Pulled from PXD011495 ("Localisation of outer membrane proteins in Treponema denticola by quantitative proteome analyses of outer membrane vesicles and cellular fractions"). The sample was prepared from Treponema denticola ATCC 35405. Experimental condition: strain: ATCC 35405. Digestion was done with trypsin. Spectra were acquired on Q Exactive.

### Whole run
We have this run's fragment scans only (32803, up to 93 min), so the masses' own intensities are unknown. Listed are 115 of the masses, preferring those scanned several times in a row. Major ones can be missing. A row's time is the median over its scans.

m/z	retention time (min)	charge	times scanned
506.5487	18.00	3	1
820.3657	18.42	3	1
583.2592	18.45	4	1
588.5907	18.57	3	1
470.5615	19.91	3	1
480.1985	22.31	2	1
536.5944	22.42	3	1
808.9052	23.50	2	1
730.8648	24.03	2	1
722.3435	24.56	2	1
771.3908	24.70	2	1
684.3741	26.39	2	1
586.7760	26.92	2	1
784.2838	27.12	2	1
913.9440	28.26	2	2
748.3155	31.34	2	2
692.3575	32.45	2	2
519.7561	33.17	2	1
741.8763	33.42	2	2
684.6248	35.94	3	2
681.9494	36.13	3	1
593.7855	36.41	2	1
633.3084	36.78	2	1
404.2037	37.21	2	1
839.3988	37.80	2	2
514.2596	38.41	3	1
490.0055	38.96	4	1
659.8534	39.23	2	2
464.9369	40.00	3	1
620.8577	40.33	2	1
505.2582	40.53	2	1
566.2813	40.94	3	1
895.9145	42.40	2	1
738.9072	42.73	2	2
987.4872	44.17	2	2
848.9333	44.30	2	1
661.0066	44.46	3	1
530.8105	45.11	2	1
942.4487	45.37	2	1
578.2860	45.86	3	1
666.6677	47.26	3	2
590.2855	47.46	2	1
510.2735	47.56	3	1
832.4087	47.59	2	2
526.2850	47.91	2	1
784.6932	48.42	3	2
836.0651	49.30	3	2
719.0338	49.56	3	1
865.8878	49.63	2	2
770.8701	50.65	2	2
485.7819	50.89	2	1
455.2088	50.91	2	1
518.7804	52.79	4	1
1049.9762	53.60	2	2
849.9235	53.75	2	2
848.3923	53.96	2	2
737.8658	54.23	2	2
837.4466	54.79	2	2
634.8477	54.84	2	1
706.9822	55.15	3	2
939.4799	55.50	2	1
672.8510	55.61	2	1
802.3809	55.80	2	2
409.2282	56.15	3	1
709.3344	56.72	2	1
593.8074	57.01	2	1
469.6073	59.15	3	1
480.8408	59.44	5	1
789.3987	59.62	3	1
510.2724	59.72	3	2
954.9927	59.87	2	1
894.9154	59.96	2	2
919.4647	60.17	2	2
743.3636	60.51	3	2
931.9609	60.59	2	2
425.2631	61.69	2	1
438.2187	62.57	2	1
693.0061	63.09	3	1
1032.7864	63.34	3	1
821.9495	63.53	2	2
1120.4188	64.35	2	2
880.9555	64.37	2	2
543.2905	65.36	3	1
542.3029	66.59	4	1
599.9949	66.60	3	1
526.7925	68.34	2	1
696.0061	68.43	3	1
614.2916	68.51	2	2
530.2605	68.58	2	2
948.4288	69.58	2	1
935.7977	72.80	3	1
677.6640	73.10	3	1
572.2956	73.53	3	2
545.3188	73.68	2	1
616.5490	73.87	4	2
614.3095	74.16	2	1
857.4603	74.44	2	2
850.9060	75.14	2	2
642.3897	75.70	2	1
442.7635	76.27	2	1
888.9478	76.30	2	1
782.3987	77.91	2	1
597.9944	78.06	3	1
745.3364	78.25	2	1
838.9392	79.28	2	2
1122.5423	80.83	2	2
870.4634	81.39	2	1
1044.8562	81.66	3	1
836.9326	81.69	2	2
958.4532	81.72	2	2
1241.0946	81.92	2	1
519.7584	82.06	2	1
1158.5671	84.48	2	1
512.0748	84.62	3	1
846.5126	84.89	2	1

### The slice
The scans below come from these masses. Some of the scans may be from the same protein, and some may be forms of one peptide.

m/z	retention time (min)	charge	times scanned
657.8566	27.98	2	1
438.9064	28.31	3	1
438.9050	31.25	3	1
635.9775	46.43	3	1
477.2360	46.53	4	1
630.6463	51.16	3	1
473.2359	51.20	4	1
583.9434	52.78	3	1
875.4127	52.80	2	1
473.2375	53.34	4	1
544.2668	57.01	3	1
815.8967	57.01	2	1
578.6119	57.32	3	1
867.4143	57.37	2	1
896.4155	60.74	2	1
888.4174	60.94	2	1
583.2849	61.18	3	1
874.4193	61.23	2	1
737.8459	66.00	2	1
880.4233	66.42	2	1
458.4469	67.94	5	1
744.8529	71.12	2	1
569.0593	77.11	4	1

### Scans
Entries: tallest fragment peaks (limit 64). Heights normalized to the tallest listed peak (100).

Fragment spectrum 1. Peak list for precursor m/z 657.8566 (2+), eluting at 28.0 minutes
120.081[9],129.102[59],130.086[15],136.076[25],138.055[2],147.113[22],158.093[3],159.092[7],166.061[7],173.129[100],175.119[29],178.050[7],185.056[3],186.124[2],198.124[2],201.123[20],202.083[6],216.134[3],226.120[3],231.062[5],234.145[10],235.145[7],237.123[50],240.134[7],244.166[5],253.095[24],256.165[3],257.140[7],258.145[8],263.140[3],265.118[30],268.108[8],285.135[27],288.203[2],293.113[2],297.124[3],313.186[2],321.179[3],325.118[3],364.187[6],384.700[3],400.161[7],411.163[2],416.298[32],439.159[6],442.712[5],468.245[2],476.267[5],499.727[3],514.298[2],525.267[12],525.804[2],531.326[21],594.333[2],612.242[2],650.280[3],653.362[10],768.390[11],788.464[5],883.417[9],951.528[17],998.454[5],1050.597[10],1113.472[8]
First choice: TYVYEKDKLR - 0.99
Source protein: Cytoplasmic filament protein A (cfpA, Q73PF7)
Peak assignments:
- imm. Y, 136.076
- y1-NH3, 158.093
- y1, 175.119
- a2, 237.123
- b2, 265.118
- y2, 288.203
- b3, 364.187
- y3, 416.298
- y7++, 476.267
- y4-NH3, 514.298
- y8++, 525.804
- y4, 531.326
- y6, 788.464
- y7, 951.528
- y8, 1050.597

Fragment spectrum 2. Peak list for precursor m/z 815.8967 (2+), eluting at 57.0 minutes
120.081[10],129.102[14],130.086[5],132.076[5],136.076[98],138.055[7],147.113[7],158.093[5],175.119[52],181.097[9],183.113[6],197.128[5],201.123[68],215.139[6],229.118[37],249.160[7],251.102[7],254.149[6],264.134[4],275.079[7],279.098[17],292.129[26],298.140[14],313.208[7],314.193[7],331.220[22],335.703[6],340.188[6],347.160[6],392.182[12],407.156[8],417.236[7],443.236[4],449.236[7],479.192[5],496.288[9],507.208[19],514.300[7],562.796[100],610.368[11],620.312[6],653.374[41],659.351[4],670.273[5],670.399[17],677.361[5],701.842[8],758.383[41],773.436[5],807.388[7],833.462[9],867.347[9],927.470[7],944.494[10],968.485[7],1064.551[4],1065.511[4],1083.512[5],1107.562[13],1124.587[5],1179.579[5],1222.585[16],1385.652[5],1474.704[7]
First choice: DLYDYQYPIERR - 0.99
Source protein: Cytoplasmic filament protein A (cfpA, Q73PF7)
Peak assignments:
- imm. Y, 136.076
- y1-NH3, 158.093
- y1, 175.119
- a2, 201.123
- b2, 229.118
- int YD-CO, 251.102
- int YQ-CO, 264.134
- int YD, 279.098
- int YQ, 292.129
- y2-H2O, 313.208
- y2-NH3, 314.193
- y2, 331.220
- int PIE, 340.188
- b3, 392.182
- int DYQ, 407.156
- y6++, 417.236
- y3-NH3, 443.236
- int PIER, 496.288
- b4, 507.208
- y8++, 562.796
- y9++, 620.312
- y5-NH3, 653.374
- b5, 670.273
- y5, 670.399
- y10++, 701.842
- y11++, 758.383
- precursor-NH3++, 807.388
- y6, 833.462
- y7-NH3, 944.494
- y8-NH3, 1107.562
- y8, 1124.587
- y9-NH3, 1222.585
- y10-NH3, 1385.652

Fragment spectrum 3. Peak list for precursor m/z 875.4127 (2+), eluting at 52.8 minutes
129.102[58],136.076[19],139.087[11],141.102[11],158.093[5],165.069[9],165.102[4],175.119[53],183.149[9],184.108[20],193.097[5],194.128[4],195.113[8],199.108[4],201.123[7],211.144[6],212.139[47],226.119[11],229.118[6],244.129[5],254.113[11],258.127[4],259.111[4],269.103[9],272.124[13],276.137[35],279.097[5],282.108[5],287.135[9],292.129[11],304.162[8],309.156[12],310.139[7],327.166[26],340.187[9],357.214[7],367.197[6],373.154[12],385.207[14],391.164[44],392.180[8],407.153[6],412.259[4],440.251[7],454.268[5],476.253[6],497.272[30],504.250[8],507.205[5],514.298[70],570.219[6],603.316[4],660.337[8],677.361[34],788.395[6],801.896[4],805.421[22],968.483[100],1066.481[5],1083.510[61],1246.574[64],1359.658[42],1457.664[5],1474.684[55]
First choice: M[Oxidation]KDLYDYQYPIER - 0.99
Source protein: Cytoplasmic filament protein A (cfpA, Q73PF7)
Peak assignments:
- imm. Y, 136.076
- y1-NH3, 158.093
- y1, 175.119
- int PI-CO, 183.149
- int DL-CO, 201.123
- int PI, 211.144
- b2-CH4SO, 212.139
- int DL, 229.118
- int KD, 244.129
- b2-H2O, 258.127
- b2-NH3, 259.111
- b2, 276.137
- int YD, 279.097
- y2-NH3, 287.135
- int YQ, 292.129
- y2, 304.162
- b3-CH4SO, 327.166
- int PIE, 340.187
- int KDL, 357.214
- b3-H2O, 373.154
- b3, 391.164
- int DLY, 392.180
- int DYQ, 407.153
- b4-CH4SO, 440.251
- a4, 476.253
- y4-NH3, 497.272
- b4, 504.250
- int DLYD, 507.205
- y4, 514.298
- int YDYQ, 570.219
- b5-CH4SO, 603.316
- y5-NH3, 660.337
- y5, 677.361
- y6-NH3, 788.395
- y12++, 801.896
- y6, 805.421
- y7, 968.483
- y8-NH3, 1066.481
- y8, 1083.510
- y9, 1246.574
- y10, 1359.658
- y11-NH3, 1457.664
- y11, 1474.684

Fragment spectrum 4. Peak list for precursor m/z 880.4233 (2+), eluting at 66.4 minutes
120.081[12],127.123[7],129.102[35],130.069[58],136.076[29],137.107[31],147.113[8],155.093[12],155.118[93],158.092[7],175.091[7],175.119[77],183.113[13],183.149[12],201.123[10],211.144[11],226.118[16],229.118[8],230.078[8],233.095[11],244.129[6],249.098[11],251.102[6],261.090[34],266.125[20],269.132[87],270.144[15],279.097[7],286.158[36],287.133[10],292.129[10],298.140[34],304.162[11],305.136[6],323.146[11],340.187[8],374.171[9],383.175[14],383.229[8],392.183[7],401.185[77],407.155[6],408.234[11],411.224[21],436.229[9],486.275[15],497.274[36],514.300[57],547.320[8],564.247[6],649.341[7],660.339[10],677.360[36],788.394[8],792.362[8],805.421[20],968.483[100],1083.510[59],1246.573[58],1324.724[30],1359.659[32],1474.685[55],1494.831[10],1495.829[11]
Compared with scan 3, the neutral mass is about 10.02 Da heavier. The peaks in common include scan 3's y4, y5, y6, y7, y8, y9, y10 and y11. Moved by the same mass: scan 3's b2 to 286.158, b3 to 401.185.
First choice: [Delta:H(2)C(2)]-MKDLYDYQYPIER - 0.75
Source protein: Cytoplasmic filament protein A (cfpA, Q73PF7), if the peptide is right
Peak assignments:
- a1, 130.069
- imm. Y, 136.076
- y1-NH3, 158.092
- y1, 175.119
- int PI-CO, 183.149
- int DL-CO, 201.123
- int PI, 211.144
- int DL, 229.118
- int KD, 244.129
- int YD-CO, 251.102
- b2-NH3, 269.132
- int YD, 279.097
- b2, 286.158
- y2-NH3, 287.133
- int YQ, 292.129
- y2, 304.162
- int PIE, 340.187
- b3-H2O, 383.175
- int DLY, 392.183
- b3, 401.185
- int DYQ, 407.155
- y4-NH3, 497.274
- y4, 514.300
- y5-NH3, 660.339
- y5, 677.360
- y6-NH3, 788.394
- b6, 792.362
- y6, 805.421
- y7, 968.483
- y8, 1083.510
- y9, 1246.573
- y10, 1359.659
- y11, 1474.685

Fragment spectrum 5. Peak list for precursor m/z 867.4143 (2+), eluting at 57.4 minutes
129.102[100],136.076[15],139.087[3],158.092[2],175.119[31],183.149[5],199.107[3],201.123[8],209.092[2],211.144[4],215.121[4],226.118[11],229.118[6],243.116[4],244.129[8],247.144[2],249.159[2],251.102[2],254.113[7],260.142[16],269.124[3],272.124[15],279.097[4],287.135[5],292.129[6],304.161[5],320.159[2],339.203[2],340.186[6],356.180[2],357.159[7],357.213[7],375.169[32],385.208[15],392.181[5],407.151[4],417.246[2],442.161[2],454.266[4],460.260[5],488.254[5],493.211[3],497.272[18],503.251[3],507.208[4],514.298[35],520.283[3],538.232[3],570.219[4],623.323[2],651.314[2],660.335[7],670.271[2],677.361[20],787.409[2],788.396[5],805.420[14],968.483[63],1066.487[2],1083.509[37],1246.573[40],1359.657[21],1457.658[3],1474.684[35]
Compared with scan 3, the neutral mass is about 16.00 Da lighter. Shared peaks include scan 3's y4, y5, y6, y7, y8, y9, y10 and y11. Moved by the same mass: scan 3's b2 to 260.142, b3 to 375.169, b4 to 488.254.
First choice: MKDLYDYQYPIER - 0.99
Source protein: Cytoplasmic filament protein A (cfpA, Q73PF7)
Peak assignments:
- imm. Y, 136.076
- y1-NH3, 158.092
- y1, 175.119
- int PI-CO, 183.149
- int DL-CO, 201.123
- int PI, 211.144
- int DL, 229.118
- b2-NH3, 243.116
- int KD, 244.129
- int YD-CO, 251.102
- b2, 260.142
- int YD, 279.097
- y2-NH3, 287.135
- int YQ, 292.129
- y2, 304.161
- int PIE, 340.186
- b3-H2O, 357.159
- int KDL, 357.213
- b3, 375.169
- int DLY, 392.181
- y3, 417.246
- int YDY, 442.161
- a4, 460.260
- b4, 488.254
- y4-NH3, 497.272
- int YPIE, 503.251
- int DLYD, 507.208
- y4, 514.298
- int YDYQ, 570.219
- a5, 623.323
- b5, 651.314
- y5-NH3, 660.335
- y5, 677.361
- y6-H2O, 787.409
- y6-NH3, 788.396
- y6, 805.420
- y7, 968.483
- y8-NH3, 1066.487
- y8, 1083.509
- y9, 1246.573
- y10, 1359.657
- y11-NH3, 1457.658
- y11, 1474.684

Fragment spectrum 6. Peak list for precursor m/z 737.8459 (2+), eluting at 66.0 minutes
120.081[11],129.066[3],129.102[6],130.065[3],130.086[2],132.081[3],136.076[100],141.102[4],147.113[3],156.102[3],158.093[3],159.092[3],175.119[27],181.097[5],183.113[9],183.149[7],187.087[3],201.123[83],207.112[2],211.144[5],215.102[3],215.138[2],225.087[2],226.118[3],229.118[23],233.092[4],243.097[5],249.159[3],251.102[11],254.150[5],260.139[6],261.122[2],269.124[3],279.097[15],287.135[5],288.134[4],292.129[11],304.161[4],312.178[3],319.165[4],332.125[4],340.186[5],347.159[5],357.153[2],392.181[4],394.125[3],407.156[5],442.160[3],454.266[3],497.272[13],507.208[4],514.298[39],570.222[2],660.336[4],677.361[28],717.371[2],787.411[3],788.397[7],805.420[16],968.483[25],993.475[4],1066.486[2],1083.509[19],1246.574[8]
Compared with scan 2, the neutral mass is about 156.10 Da lighter. Recurring here: that scan's b2, b3, b4 and y1. Moved by the same mass: scan 2's y5 to 514.298 (y4 here), y6 to 677.361 (y5 here), y8 to 968.483 (y7 here).
First choice: DLYDYQYPIER - 0.99
Source protein: Cytoplasmic filament protein A (cfpA, Q73PF7)
Peak assignments:
- imm. Y, 136.076
- y1-NH3, 158.093
- y1, 175.119
- int PI-CO, 183.149
- a2, 201.123
- int PI, 211.144
- b2, 229.118
- int YD-CO, 251.102
- int YP, 261.122
- int YD, 279.097
- y2-NH3, 287.135
- int YQ, 292.129
- y2, 304.161
- int PIE, 340.186
- b3, 392.181
- int DYQ, 407.156
- int YDY, 442.160
- y4-NH3, 497.272
- b4, 507.208
- y4, 514.298
- int YDYQ, 570.222
- y5-NH3, 660.336
- y5, 677.361
- y6-H2O, 787.411
- y6-NH3, 788.397
- y6, 805.420
- y7, 968.483
- y8-NH3, 1066.486
- y8, 1083.509
- y9, 1246.574

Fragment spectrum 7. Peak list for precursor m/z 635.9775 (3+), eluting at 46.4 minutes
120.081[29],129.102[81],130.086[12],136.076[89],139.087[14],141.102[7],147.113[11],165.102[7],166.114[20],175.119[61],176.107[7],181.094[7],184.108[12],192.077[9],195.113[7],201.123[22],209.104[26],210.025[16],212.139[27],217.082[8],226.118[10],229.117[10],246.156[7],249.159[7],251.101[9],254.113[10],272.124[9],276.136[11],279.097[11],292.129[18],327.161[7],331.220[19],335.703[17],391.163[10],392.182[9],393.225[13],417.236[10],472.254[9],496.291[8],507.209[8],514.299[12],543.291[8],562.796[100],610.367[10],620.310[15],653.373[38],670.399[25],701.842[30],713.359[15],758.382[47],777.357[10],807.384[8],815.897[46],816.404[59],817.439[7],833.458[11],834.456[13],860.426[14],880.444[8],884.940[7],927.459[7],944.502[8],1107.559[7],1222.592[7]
Relative to scan 3, this peptide measures about 156.10 Da heavier. The peaks in common include scan 3's b2, b3 and y1. Moved by the same mass: that scan's y4 to 670.399 (y5 here), y5 to 833.458 (y6 here).
First choice: M[Oxidation]KDLYDYQYPIERR - 0.99
Source protein: Cytoplasmic filament protein A (cfpA, Q73PF7)
Peak assignments:
- imm. Y, 136.076
- y2++, 166.114
- y1, 175.119
- int DL-CO, 201.123
- b2-CH4SO, 212.139
- int DL, 229.117
- int YD-CO, 251.101
- b2, 276.136
- int YD, 279.097
- int YQ, 292.129
- y2, 331.220
- y5++, 335.703
- b3, 391.163
- int DLY, 392.182
- y6++, 417.236
- y7-H2O++, 472.254
- int PIER, 496.291
- int DLYD, 507.209
- y8++, 562.796
- y9++, 620.310
- y5-NH3, 653.373
- y5, 670.399
- y10++, 701.842
- y11++, 758.382
- y12-NH3++, 807.384
- y12++, 815.897
- y12++ 13C, 816.404
- y6, 833.458
- y7-NH3, 944.502
- y8-NH3, 1107.559
- y9-NH3, 1222.592

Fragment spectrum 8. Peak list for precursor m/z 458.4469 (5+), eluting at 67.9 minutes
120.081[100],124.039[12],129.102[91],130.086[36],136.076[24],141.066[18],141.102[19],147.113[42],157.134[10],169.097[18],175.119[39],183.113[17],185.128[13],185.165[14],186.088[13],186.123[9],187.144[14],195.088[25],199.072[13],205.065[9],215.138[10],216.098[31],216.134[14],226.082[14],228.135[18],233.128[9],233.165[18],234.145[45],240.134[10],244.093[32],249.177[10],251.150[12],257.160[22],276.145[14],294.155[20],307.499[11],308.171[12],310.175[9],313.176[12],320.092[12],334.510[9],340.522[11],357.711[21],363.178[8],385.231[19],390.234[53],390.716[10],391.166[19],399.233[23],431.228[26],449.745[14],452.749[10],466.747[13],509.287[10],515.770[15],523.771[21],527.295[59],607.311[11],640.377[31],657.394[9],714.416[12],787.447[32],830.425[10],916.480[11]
First choice: KKATLDGM[Oxidation]ANVLNEFLHGVSK - 0.99
Source protein: Cytoplasmic filament protein A (cfpA, Q73PF7)
Peak assignments:
- imm. F, 120.081
- b2++, 129.102
- y1-NH3, 130.086
- y1, 147.113
- int AN, 186.088
- int TL-CO, 187.144
- int HG, 195.088
- int GM[Oxidation], 205.065
- int TL, 215.138
- int NE-CO, 216.098
- y2-H2O, 216.134
- int NE-H2O, 226.082
- int LN, 228.135
- y2, 234.145
- int NE, 244.093
- int LH, 251.150
- int HGV, 294.155
- int LHG, 308.171
- int DGM[Oxidation], 320.092
- b7++, 357.711
- y4, 390.234
- b8++, 431.228
- y8-H2O++, 449.745
- b9++, 466.747
- y5-H2O, 509.287
- y9++, 515.770
- b10++, 523.771
- y5, 527.295
- y6, 640.377
- b6, 657.394
- b7, 714.416
- y7, 787.447

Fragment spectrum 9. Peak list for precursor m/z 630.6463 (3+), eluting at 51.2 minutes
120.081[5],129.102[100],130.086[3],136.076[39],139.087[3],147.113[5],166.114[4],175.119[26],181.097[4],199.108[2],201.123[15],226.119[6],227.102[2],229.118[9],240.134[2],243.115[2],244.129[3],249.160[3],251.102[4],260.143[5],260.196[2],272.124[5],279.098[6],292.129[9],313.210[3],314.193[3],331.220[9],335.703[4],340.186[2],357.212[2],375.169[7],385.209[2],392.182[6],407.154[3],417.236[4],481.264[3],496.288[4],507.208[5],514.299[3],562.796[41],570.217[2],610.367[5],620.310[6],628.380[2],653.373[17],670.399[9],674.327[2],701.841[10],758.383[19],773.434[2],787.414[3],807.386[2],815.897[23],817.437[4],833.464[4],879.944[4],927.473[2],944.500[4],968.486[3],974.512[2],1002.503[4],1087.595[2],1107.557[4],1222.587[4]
Relative to scan 7, this peptide measures about 15.99 Da lighter. The peaks in common include that scan's y5++, y6, y6++, y8++, y9++, y10++, y11++ and y12++. Moved by the same mass: that scan's b2 to 260.143, b3 to 375.169.
First choice: MKDLYDYQYPIERR - 0.99
Source protein: Cytoplasmic filament protein A (cfpA, Q73PF7)
Peak assignments:
- imm. Y, 136.076
- y2++, 166.114
- y1, 175.119
- int DL-CO, 201.123
- int DL, 229.118
- b2-NH3, 243.115
- int KD, 244.129
- int YD-CO, 251.102
- b2, 260.143
- int YD, 279.098
- int YQ, 292.129
- y2-H2O, 313.210
- y2-NH3, 314.193
- y2, 331.220
- y5++, 335.703
- int PIE, 340.186
- int KDL, 357.212
- b3, 375.169
- int DLY, 392.182
- int DYQ, 407.154
- y6++, 417.236
- y7++, 481.264
- int PIER, 496.288
- int DLYD, 507.208
- y8++, 562.796
- int YDYQ, 570.217
- y9++, 620.310
- y5-NH3, 653.373
- y5, 670.399
- y10++, 701.841
- y11++, 758.383
- y12-NH3++, 807.386
- y12++, 815.897
- y6, 833.464
- y13++, 879.944
- y7-NH3, 944.500
- y8-NH3, 1107.557
- y9-NH3, 1222.587

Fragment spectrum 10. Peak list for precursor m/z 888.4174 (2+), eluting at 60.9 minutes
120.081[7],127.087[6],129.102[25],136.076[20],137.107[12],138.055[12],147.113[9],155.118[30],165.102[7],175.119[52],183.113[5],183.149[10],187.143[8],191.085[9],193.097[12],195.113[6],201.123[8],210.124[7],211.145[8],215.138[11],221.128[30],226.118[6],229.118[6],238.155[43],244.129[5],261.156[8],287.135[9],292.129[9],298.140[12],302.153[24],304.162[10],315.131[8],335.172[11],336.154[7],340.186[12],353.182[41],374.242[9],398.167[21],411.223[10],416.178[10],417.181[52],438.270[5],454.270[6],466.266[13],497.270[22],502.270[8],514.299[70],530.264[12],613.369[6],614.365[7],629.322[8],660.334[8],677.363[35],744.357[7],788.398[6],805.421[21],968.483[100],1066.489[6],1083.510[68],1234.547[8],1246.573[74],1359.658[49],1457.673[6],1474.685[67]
Relative to scan 5, this peptide measures about 42.01 Da heavier. The peaks in common include that scan's y4, y5, y6, y7, y8, y9, y10 and y11. Moved by the same mass: scan 5's b2 to 302.153, b3 to 417.181, b4 to 530.264.
First choice: [Acetyl]-MKDLYDYQYPIER - 0.80 or MK[Acetyl]DLYDYQYPIER - 0.05
Localization is not certain.
Source protein: Cytoplasmic filament protein A (cfpA, Q73PF7)
Peak assignments (top candidate):
- imm. Y, 136.076
- y1, 175.119
- int PI-CO, 183.149
- int DL-CO, 201.123
- int PI, 211.145
- int DL, 229.118
- int KD, 244.129
- y2-NH3, 287.135
- int YQ, 292.129
- b2, 302.153
- y2, 304.162
- int PIE, 340.186
- b3, 417.181
- y4-NH3, 497.270
- a4, 502.270
- y4, 514.299
- b4, 530.264
- y5-NH3, 660.334
- y5, 677.363
- y6-NH3, 788.398
- y6, 805.421
- y7, 968.483
- y8-NH3, 1066.489
- y8, 1083.510
- y9, 1246.573
- y10, 1359.658
- y11, 1474.685

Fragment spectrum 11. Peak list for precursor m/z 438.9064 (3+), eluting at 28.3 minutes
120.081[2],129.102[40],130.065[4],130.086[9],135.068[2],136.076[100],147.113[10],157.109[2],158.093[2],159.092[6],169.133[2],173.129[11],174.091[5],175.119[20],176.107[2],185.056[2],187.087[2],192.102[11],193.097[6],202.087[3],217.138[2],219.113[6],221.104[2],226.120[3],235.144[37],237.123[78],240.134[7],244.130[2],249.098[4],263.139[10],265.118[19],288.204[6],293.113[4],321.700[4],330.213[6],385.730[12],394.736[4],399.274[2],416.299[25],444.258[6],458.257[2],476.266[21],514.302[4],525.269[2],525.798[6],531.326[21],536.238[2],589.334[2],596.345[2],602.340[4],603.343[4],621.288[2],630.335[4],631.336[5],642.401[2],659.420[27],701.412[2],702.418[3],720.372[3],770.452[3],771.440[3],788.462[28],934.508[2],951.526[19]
Same neutral mass as scan 1, at another charge and at about the same time. Recurring here: scan 1's y1, y2, y3, y4, y6, y7, y7++ and y8++.
First choice: TYVYEKDKLR - 0.99
Source protein: Cytoplasmic filament protein A (cfpA, Q73PF7)
Peak assignments:
- imm. Y, 136.076
- y1-H2O, 157.109
- y1-NH3, 158.093
- y1, 175.119
- int YV-CO, 235.144
- a2, 237.123
- int KD, 244.130
- int YV, 263.139
- b2, 265.118
- y2, 288.204
- int YE, 293.113
- y5-NH3++, 321.700
- y5++, 330.213
- y6-H2O++, 385.730
- y6++, 394.736
- y3-NH3, 399.274
- y3, 416.299
- y7++, 476.266
- y4-NH3, 514.302
- y8++, 525.798
- y4, 531.326
- int YEKD, 536.238
- y5, 659.420
- y6-H2O, 770.452
- y6-NH3, 771.440
- y6, 788.462
- y7-NH3, 934.508
- y7, 951.526

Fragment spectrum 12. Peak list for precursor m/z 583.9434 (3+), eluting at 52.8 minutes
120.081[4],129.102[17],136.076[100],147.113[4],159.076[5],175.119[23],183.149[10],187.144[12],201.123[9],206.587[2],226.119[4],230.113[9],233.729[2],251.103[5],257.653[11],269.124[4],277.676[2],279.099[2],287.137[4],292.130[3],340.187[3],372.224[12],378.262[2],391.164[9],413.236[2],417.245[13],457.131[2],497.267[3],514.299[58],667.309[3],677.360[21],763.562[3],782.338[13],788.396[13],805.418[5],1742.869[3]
The same neutral mass as scan 3, at another charge and at about the same time. The peaks in common include scan 3's b3, y1, y4, y5 and y6.
First choice: M[Oxidation]KDLYDYQYPIER - 0.98
Source protein: Cytoplasmic filament protein A (cfpA, Q73PF7)
Peak assignments:
- imm. Y, 136.076
- y1, 175.119
- int YD-CO, 251.103
- y4++, 257.653
- int YD, 279.099
- y2-NH3, 287.137
- int YQ, 292.130
- int PIE, 340.187
- b3, 391.164
- y3, 417.245
- y4-NH3, 497.267
- y4, 514.299
- b5, 667.309
- y5, 677.360
- b6, 782.338
- y6-NH3, 788.396
- y6, 805.418

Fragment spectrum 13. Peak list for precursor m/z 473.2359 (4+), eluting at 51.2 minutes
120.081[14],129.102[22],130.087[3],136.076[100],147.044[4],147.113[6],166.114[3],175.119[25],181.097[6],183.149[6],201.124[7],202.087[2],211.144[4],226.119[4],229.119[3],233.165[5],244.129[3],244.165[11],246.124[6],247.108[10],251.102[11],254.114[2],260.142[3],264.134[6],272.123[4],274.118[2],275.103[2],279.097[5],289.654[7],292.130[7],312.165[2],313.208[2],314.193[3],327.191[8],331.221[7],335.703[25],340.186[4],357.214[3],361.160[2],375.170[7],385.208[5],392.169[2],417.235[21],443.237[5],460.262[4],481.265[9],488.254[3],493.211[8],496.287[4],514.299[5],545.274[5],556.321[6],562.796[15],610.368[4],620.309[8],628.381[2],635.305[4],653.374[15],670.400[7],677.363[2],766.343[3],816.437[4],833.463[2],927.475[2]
The same neutral mass as scan 9, in a different charge state and at about the same time. Recurring here: scan 9's y2++, y5, y5++, y6, y6++, y7++, y8++ and y9++.
First choice: MKDLYDYQYPIERR - 0.99
Source protein: Cytoplasmic filament protein A (cfpA, Q73PF7)
Peak assignments:
- imm. Y, 136.076
- y2++, 166.114
- y1, 175.119
- int PI-CO, 183.149
- int DL-CO, 201.124
- int PI, 211.144
- int DL, 229.119
- int KD, 244.129
- int YD-CO, 251.102
- b2, 260.142
- int YQ-CO, 264.134
- int YD, 279.097
- int YQ, 292.130
- y2-H2O, 313.208
- y2-NH3, 314.193
- y5-NH3++, 327.191
- y2, 331.221
- y5++, 335.703
- int PIE, 340.186
- int KDL, 357.214
- b3, 375.170
- y6++, 417.235
- y3-NH3, 443.237
- y3, 460.262
- y7++, 481.265
- b4, 488.254
- int PIER, 496.287
- y4-NH3, 556.321
- y8++, 562.796
- y9++, 620.309
- y5-NH3, 653.374
- y5, 670.400
- b6, 766.343
- y6-NH3, 816.437
- y6, 833.463

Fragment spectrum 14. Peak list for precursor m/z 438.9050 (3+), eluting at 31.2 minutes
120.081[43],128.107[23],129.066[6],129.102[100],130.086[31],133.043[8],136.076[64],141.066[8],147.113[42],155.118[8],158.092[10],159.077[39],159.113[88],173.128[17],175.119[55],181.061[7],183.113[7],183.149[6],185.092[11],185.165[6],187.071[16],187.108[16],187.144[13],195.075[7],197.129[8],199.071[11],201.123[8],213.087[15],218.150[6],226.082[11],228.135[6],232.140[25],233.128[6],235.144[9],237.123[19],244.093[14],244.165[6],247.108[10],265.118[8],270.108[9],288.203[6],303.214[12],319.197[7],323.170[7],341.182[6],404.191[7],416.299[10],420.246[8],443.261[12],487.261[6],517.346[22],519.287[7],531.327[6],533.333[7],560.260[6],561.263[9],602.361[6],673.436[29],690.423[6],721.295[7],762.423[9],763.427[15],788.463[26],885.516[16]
Same precursor as scan 11, but 3 min later. Recurring here: that scan's b2, y1, y2, y3, y4 and y6.
First choice: TYVYEKDKLR - 0.99
Source protein: Cytoplasmic filament protein A (cfpA, Q73PF7)
Peak assignments:
- imm. Y, 136.076
- y1-NH3, 158.092
- y1, 175.119
- a2, 237.123
- b2-H2O, 247.108
- b2, 265.118
- y2, 288.203
- y3, 416.299
- y4, 531.327
- y6, 788.463

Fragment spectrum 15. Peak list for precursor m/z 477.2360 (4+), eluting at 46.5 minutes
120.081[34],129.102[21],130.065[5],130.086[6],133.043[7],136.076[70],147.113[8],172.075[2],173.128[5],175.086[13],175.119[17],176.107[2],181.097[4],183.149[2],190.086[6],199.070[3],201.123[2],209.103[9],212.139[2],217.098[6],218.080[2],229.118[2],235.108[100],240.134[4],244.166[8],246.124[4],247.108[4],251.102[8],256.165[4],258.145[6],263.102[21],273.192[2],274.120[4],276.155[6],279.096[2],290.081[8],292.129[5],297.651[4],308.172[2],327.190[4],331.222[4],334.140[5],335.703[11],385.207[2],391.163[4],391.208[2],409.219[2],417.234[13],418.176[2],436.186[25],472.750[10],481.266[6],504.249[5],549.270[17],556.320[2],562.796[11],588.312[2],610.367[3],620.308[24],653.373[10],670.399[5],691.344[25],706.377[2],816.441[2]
Same neutral mass as scan 7, at another charge and at about the same time. Shared peaks include scan 7's b3, y1, y2, y5, y5++, y6++, y8++ and y9++.
First choice: M[Oxidation]KDLYDYQYPIERR - 0.99
Source protein: Cytoplasmic filament protein A (cfpA, Q73PF7)
Peak assignments:
- imm. Y, 136.076
- y1, 175.119
- b2-CH4SO, 212.139
- y5-NH3++, 327.190
- y2, 331.222
- y5++, 335.703
- b3, 391.163
- y6++, 417.234
- y7-NH3++, 472.750
- y7++, 481.266
- b4, 504.249
- y4-NH3, 556.320
- y8++, 562.796
- y9++, 620.308
- y5-NH3, 653.373
- y5, 670.399
- y6-NH3, 816.441

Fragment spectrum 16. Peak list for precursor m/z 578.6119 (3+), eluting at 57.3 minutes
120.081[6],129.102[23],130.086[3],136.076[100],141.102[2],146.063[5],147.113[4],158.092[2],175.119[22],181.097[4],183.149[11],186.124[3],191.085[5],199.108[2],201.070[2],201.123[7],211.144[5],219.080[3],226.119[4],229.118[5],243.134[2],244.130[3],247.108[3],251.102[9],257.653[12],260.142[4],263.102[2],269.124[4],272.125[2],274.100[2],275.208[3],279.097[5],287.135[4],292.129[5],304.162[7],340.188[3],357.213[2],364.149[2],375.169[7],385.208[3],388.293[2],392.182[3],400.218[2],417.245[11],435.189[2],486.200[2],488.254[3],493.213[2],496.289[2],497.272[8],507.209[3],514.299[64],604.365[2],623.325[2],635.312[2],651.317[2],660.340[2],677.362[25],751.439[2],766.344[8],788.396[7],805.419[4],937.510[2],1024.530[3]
Same neutral mass as scan 5, in a different charge state and at about the same time. Recurring here: that scan's b4, b5, y1, y2, y3, y4, y5 and y6.
First choice: MKDLYDYQYPIER - 0.98
Source protein: Cytoplasmic filament protein A (cfpA, Q73PF7)
Peak assignments:
- imm. Y, 136.076
- y1-NH3, 158.092
- y1, 175.119
- int PI-CO, 183.149
- int DL-CO, 201.123
- int PI, 211.144
- int DL, 229.118
- int IE, 243.134
- int KD, 244.130
- int YD-CO, 251.102
- y4++, 257.653
- b2, 260.142
- int YD, 279.097
- y2-NH3, 287.135
- int YQ, 292.129
- y2, 304.162
- int PIE, 340.188
- int KDL, 357.213
- b3, 375.169
- int DLY, 392.182
- y3-NH3, 400.218
- y3, 417.245
- b4, 488.254
- y4-H2O, 496.289
- y4-NH3, 497.272
- int DLYD, 507.209
- y4, 514.299
- a5, 623.325
- b5, 651.317
- y5-NH3, 660.340
- y5, 677.362
- b6, 766.344
- y6-NH3, 788.396
- y6, 805.419

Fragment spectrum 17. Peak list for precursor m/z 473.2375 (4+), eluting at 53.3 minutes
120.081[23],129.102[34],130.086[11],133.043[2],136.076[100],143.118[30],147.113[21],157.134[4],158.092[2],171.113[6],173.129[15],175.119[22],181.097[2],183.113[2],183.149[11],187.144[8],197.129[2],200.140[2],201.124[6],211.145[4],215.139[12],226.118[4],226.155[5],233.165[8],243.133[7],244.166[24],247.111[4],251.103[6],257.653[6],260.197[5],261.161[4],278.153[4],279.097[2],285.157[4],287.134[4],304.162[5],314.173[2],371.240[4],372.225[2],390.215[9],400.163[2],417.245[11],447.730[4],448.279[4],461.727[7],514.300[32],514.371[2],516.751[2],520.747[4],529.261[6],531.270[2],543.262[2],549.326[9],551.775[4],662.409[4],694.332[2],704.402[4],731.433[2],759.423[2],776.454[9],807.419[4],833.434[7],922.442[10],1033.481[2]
Compared with scan 5, the neutral mass is about 156.11 Da heavier. Recurring here: scan 5's y1, y2, y3 and y4. Moved by the same mass: that scan's b3 to 531.270 (b4 here), b5 to 807.419 (b6 here).
First choice: RMKDLYDYQYPIER - 0.99
Source protein: Cytoplasmic filament protein A (cfpA, Q73PF7)
Peak assignments:
- imm. Y, 136.076
- y1-NH3, 158.092
- y1, 175.119
- y4++, 257.653
- y2-NH3, 287.134
- y2, 304.162
- y3, 417.245
- b7++, 461.727
- y4, 514.300
- b4, 531.270
- b8++, 543.262
- b6, 807.419
- b7, 922.442

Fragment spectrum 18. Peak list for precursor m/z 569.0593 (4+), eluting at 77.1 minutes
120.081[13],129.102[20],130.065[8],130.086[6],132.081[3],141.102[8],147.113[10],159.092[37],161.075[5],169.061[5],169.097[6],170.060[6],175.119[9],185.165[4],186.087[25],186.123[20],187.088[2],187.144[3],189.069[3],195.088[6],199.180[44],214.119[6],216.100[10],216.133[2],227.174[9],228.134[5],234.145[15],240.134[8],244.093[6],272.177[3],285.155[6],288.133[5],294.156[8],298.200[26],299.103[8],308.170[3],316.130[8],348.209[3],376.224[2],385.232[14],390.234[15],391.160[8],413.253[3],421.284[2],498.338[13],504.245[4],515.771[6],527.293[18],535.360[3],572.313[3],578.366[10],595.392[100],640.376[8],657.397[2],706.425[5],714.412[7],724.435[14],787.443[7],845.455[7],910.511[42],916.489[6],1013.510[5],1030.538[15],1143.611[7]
First choice: KKATLDGMANVLNEFLHGVSK as its M+1 isotope - 0.99
Source protein: Cytoplasmic filament protein A (cfpA, Q73PF7)
Peak assignments:
- imm. F, 120.081
- b2++, 129.102
- y1-NH3, 130.086
- y1, 147.113
- y2-H2O, 216.133
- y2, 234.145
- int ANV, 285.155
- int HGV, 294.156
- int LHG, 308.170
- y4, 390.234
- int NEF, 391.160
- int LNEF, 504.245
- b10++, 515.771
- y5, 527.293
- y10++, 572.313
- y6, 640.376
- b6, 657.397
- b7, 714.412
- y7, 787.443
- b8, 845.455
- b9, 916.489
- b10-NH3, 1013.510
- b10, 1030.538
- y10, 1143.611

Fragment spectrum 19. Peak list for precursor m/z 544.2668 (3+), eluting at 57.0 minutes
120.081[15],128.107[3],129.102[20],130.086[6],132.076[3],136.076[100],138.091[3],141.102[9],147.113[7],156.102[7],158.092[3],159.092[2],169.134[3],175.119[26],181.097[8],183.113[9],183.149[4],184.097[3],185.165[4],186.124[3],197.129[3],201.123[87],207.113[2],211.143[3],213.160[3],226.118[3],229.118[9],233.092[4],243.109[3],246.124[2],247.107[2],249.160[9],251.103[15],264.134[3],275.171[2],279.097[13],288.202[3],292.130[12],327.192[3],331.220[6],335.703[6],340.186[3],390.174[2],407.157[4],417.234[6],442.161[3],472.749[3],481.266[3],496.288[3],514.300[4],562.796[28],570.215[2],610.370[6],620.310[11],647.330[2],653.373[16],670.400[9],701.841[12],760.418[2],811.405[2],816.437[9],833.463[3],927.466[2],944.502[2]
Same neutral mass as scan 2, in a different charge state and at about the same time. The peaks in common include that scan's y1, y2, y5, y6, y6++, y8++, y9++ and y10++.
First choice: DLYDYQYPIERR - 0.99
Source protein: Cytoplasmic filament protein A (cfpA, Q73PF7)
Peak assignments:
- imm. Y, 136.076
- y1-NH3, 158.092
- y1, 175.119
- int PI-CO, 183.149
- a2, 201.123
- int PI, 211.143
- b2, 229.118
- int YD-CO, 251.103
- int YQ-CO, 264.134
- int YD, 279.097
- int YQ, 292.130
- y5-NH3++, 327.192
- y2, 331.220
- y5++, 335.703
- int PIE, 340.186
- int DYQ, 407.157
- y6++, 417.234
- int YDY, 442.161
- y7-NH3++, 472.749
- y7++, 481.266
- int PIER, 496.288
- y8++, 562.796
- int YDYQ, 570.215
- y9++, 620.310
- y5-NH3, 653.373
- y5, 670.400
- y10++, 701.841
- y6-NH3, 816.437
- y6, 833.463
- y7-NH3, 944.502

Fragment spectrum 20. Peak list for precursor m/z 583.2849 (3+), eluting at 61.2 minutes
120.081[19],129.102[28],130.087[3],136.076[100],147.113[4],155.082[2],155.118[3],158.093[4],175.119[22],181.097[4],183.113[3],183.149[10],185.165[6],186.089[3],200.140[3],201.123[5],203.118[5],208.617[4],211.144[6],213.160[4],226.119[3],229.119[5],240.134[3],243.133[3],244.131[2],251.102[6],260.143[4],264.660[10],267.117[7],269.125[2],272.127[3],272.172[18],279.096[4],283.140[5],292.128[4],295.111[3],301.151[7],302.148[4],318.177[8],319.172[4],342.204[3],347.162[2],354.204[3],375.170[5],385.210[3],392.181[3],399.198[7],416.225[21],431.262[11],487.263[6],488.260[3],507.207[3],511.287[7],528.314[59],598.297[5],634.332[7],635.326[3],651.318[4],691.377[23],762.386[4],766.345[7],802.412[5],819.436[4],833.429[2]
Compared with scan 5, this peptide measures about 14.02 Da heavier. Recurring here: scan 5's b2, b3, b5 and y1. Shifted by that mass: that scan's y2 to 318.177, y3 to 431.262, y4 to 528.314, y5 to 691.377, y6 to 819.436.
First choice: MKDLYDYQYPIE[Methyl]R - 0.90
Source protein: Cytoplasmic filament protein A (cfpA, Q73PF7)
Peak assignments:
- imm. Y, 136.076
- y1-NH3, 158.093
- y1, 175.119
- int PI-CO, 183.149
- int DL-CO, 201.123
- int PI, 211.144
- int DL, 229.119
- int KD, 244.131
- int YD-CO, 251.102
- b2, 260.143
- y4++, 264.660
- int YD, 279.096
- int YQ, 292.128
- y2-NH3, 301.151
- y2, 318.177
- int PIE[Methyl], 354.204
- b3, 375.170
- int DLY, 392.181
- y3, 431.262
- int DLYD, 507.207
- y4-NH3, 511.287
- y4, 528.314
- b5, 651.318
- y5, 691.377
- b6, 766.345
- y6-NH3, 802.412
- y6, 819.436

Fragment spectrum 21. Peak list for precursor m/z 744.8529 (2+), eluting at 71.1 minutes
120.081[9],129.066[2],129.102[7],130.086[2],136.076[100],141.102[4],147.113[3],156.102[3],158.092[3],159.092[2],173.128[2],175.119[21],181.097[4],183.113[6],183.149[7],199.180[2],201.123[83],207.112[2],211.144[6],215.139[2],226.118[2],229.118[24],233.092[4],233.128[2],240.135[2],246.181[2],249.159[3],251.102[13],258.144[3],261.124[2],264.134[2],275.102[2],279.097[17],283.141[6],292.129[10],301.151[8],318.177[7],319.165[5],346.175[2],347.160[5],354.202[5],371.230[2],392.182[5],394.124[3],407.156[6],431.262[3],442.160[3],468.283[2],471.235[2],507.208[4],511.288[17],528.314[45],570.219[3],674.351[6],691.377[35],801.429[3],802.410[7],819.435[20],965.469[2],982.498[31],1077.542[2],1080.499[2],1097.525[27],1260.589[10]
Against scan 6, the neutral mass is about 14.01 Da heavier. Shared peaks include scan 6's b2, b3, b4 and y1. Shifted by that mass: scan 6's y2 to 318.177, y4 to 528.314, y5 to 691.377, y6 to 819.435, y7 to 982.498.
First choice: DLYDYQYPIE[Methyl]R - 0.90
Source protein: Cytoplasmic filament protein A (cfpA, Q73PF7)
Peak assignments:
- imm. Y, 136.076
- y1-NH3, 158.092
- y1, 175.119
- int PI-CO, 183.149
- a2, 201.123
- int PI, 211.144
- b2, 229.118
- int YP-CO, 233.128
- int YD-CO, 251.102
- int YP, 261.124
- int YQ-CO, 264.134
- int YD, 279.097
- int YQ, 292.129
- y2-NH3, 301.151
- y2, 318.177
- int PIE[Methyl], 354.202
- b3, 392.182
- int DYQ, 407.156
- y3, 431.262
- int YDY, 442.160
- b4, 507.208
- y4-NH3, 511.288
- y4, 528.314
- int YDYQ, 570.219
- y5-NH3, 674.351
- y5, 691.377
- y6-H2O, 801.429
- y6-NH3, 802.410
- y6, 819.435
- y7-NH3, 965.469
- y7, 982.498
- y8-NH3, 1080.499
- y8, 1097.525
- y9, 1260.589

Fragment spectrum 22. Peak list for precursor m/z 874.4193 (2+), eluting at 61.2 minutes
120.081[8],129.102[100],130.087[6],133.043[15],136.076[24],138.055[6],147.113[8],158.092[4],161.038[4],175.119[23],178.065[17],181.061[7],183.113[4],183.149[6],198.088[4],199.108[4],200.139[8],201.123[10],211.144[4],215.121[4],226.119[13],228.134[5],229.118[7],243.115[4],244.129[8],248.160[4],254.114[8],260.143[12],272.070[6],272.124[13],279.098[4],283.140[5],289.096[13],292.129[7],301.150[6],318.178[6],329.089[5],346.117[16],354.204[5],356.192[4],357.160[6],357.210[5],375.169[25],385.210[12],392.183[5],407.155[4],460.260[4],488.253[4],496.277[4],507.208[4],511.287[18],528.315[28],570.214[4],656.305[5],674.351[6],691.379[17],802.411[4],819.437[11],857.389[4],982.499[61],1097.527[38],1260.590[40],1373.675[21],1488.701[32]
The same neutral mass as scan 20, in a different charge state and at about the same time. Recurring here: scan 20's b2, b3, y1, y2, y4, y5 and y6.
First choice: MKDLYDYQYPIE[Methyl]R - 0.90
Source protein: Cytoplasmic filament protein A (cfpA, Q73PF7)
Peak assignments:
- imm. Y, 136.076
- y1-NH3, 158.092
- y1, 175.119
- int PI-CO, 183.149
- int DL-CO, 201.123
- int PI, 211.144
- int DL, 229.118
- b2-NH3, 243.115
- int KD, 244.129
- b2, 260.143
- int YD, 279.098
- int YQ, 292.129
- y2-NH3, 301.150
- y2, 318.178
- int PIE[Methyl], 354.204
- b3-H2O, 357.160
- b3, 375.169
- int DLY, 392.183
- int DYQ, 407.155
- a4, 460.260
- b4, 488.253
- int DLYD, 507.208
- y4-NH3, 511.287
- y4, 528.315
- y5-NH3, 674.351
- y5, 691.379
- y6-NH3, 802.411
- y6, 819.437
- y7, 982.499
- y8, 1097.527
- y9, 1260.590
- y10, 1373.675
- y11, 1488.701

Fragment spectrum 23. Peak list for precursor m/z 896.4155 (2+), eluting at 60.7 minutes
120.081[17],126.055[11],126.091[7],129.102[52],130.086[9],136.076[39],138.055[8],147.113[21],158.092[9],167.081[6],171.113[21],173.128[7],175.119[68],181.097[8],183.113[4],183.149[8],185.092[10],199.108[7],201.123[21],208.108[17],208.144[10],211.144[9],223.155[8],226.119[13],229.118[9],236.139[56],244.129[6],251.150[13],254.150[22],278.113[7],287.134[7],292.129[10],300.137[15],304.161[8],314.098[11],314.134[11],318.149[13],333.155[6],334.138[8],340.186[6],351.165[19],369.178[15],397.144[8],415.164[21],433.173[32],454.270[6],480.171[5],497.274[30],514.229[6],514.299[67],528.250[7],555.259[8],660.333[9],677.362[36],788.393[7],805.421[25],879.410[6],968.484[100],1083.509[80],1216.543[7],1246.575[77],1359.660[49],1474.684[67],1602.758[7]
Relative to scan 3, this peptide measures about 42.01 Da heavier. The peaks in common include scan 3's y4, y5, y6, y7, y8, y9, y10 and y11. Moved by the same mass: scan 3's b2 to 318.149, b3 to 433.173.
First choice: [Acetyl]-M[Oxidation]KDLYDYQYPIER - 0.80 or M[Oxidation]K[Acetyl]DLYDYQYPIER - 0.10
Localization is not certain.
Source protein: Cytoplasmic filament protein A (cfpA, Q73PF7)
Peak assignments (top candidate):
- imm. Y, 136.076
- y1-NH3, 158.092
- y1, 175.119
- int PI-CO, 183.149
- int DL-CO, 201.123
- int PI, 211.144
- int DL, 229.118
- int KD, 244.129
- b2-CH4SO, 254.150
- y2-NH3, 287.134
- int YQ, 292.129
- b2-H2O, 300.137
- y2, 304.161
- b2, 318.149
- int PIE, 340.186
- b3-CH4SO, 369.178
- b3-H2O, 415.164
- b3, 433.173
- y4-NH3, 497.274
- y4, 514.299
- b4-H2O, 528.250
- y5-NH3, 660.333
- y5, 677.362
- y6-NH3, 788.393
- y6, 805.421
- y7, 968.484
- y8, 1083.509
- y9, 1246.575
- y10, 1359.660
- y11, 1474.684

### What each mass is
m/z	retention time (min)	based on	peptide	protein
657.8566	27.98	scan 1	TYVYEKDKLR	cfpA
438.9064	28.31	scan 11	TYVYEKDKLR	cfpA
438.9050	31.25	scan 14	TYVYEKDKLR	cfpA
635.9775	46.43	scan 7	M[Oxidation]KDLYDYQYPIERR	cfpA
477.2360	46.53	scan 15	M[Oxidation]KDLYDYQYPIERR	cfpA
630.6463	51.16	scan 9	MKDLYDYQYPIERR	cfpA
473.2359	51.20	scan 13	MKDLYDYQYPIERR	cfpA
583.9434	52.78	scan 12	M[Oxidation]KDLYDYQYPIER	cfpA
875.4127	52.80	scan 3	M[Oxidation]KDLYDYQYPIER	cfpA
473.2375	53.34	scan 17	RMKDLYDYQYPIER	cfpA
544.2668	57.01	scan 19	DLYDYQYPIERR	cfpA
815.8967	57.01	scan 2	DLYDYQYPIERR	cfpA
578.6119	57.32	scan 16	MKDLYDYQYPIER	cfpA
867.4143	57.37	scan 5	MKDLYDYQYPIER	cfpA
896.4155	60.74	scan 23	[Acetyl]-M[Oxidation]KDLYDYQYPIER (site uncertain)	cfpA
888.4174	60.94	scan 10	[Acetyl]-MKDLYDYQYPIER (site uncertain)	cfpA
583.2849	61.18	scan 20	MKDLYDYQYPIE[Methyl]R	cfpA
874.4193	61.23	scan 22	MKDLYDYQYPIE[Methyl]R	cfpA
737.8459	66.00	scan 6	DLYDYQYPIER	cfpA
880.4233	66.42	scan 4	[Delta:H(2)C(2)]-MKDLYDYQYPIER (uncertain)	cfpA, if the peptide is right
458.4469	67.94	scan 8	KKATLDGM[Oxidation]ANVLNEFLHGVSK	cfpA
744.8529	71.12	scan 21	DLYDYQYPIE[Methyl]R	cfpA
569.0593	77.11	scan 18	KKATLDGMANVLNEFLHGVSK as its M+1 isotope	cfpA

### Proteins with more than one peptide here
- Scans 1, 2, 3, 5, 6, 7, 8, 9, 10, 11, 12, 13, 14, 15, 16, 17, 18, 19, 20, 21, 22 and 23: 7 peptides of Cytoplasmic filament protein A (cfpA, Q73PF7). These scans cover residues 489-498, 507-521 and 562-582 of its 682 residues. Scan 4 may belong here too.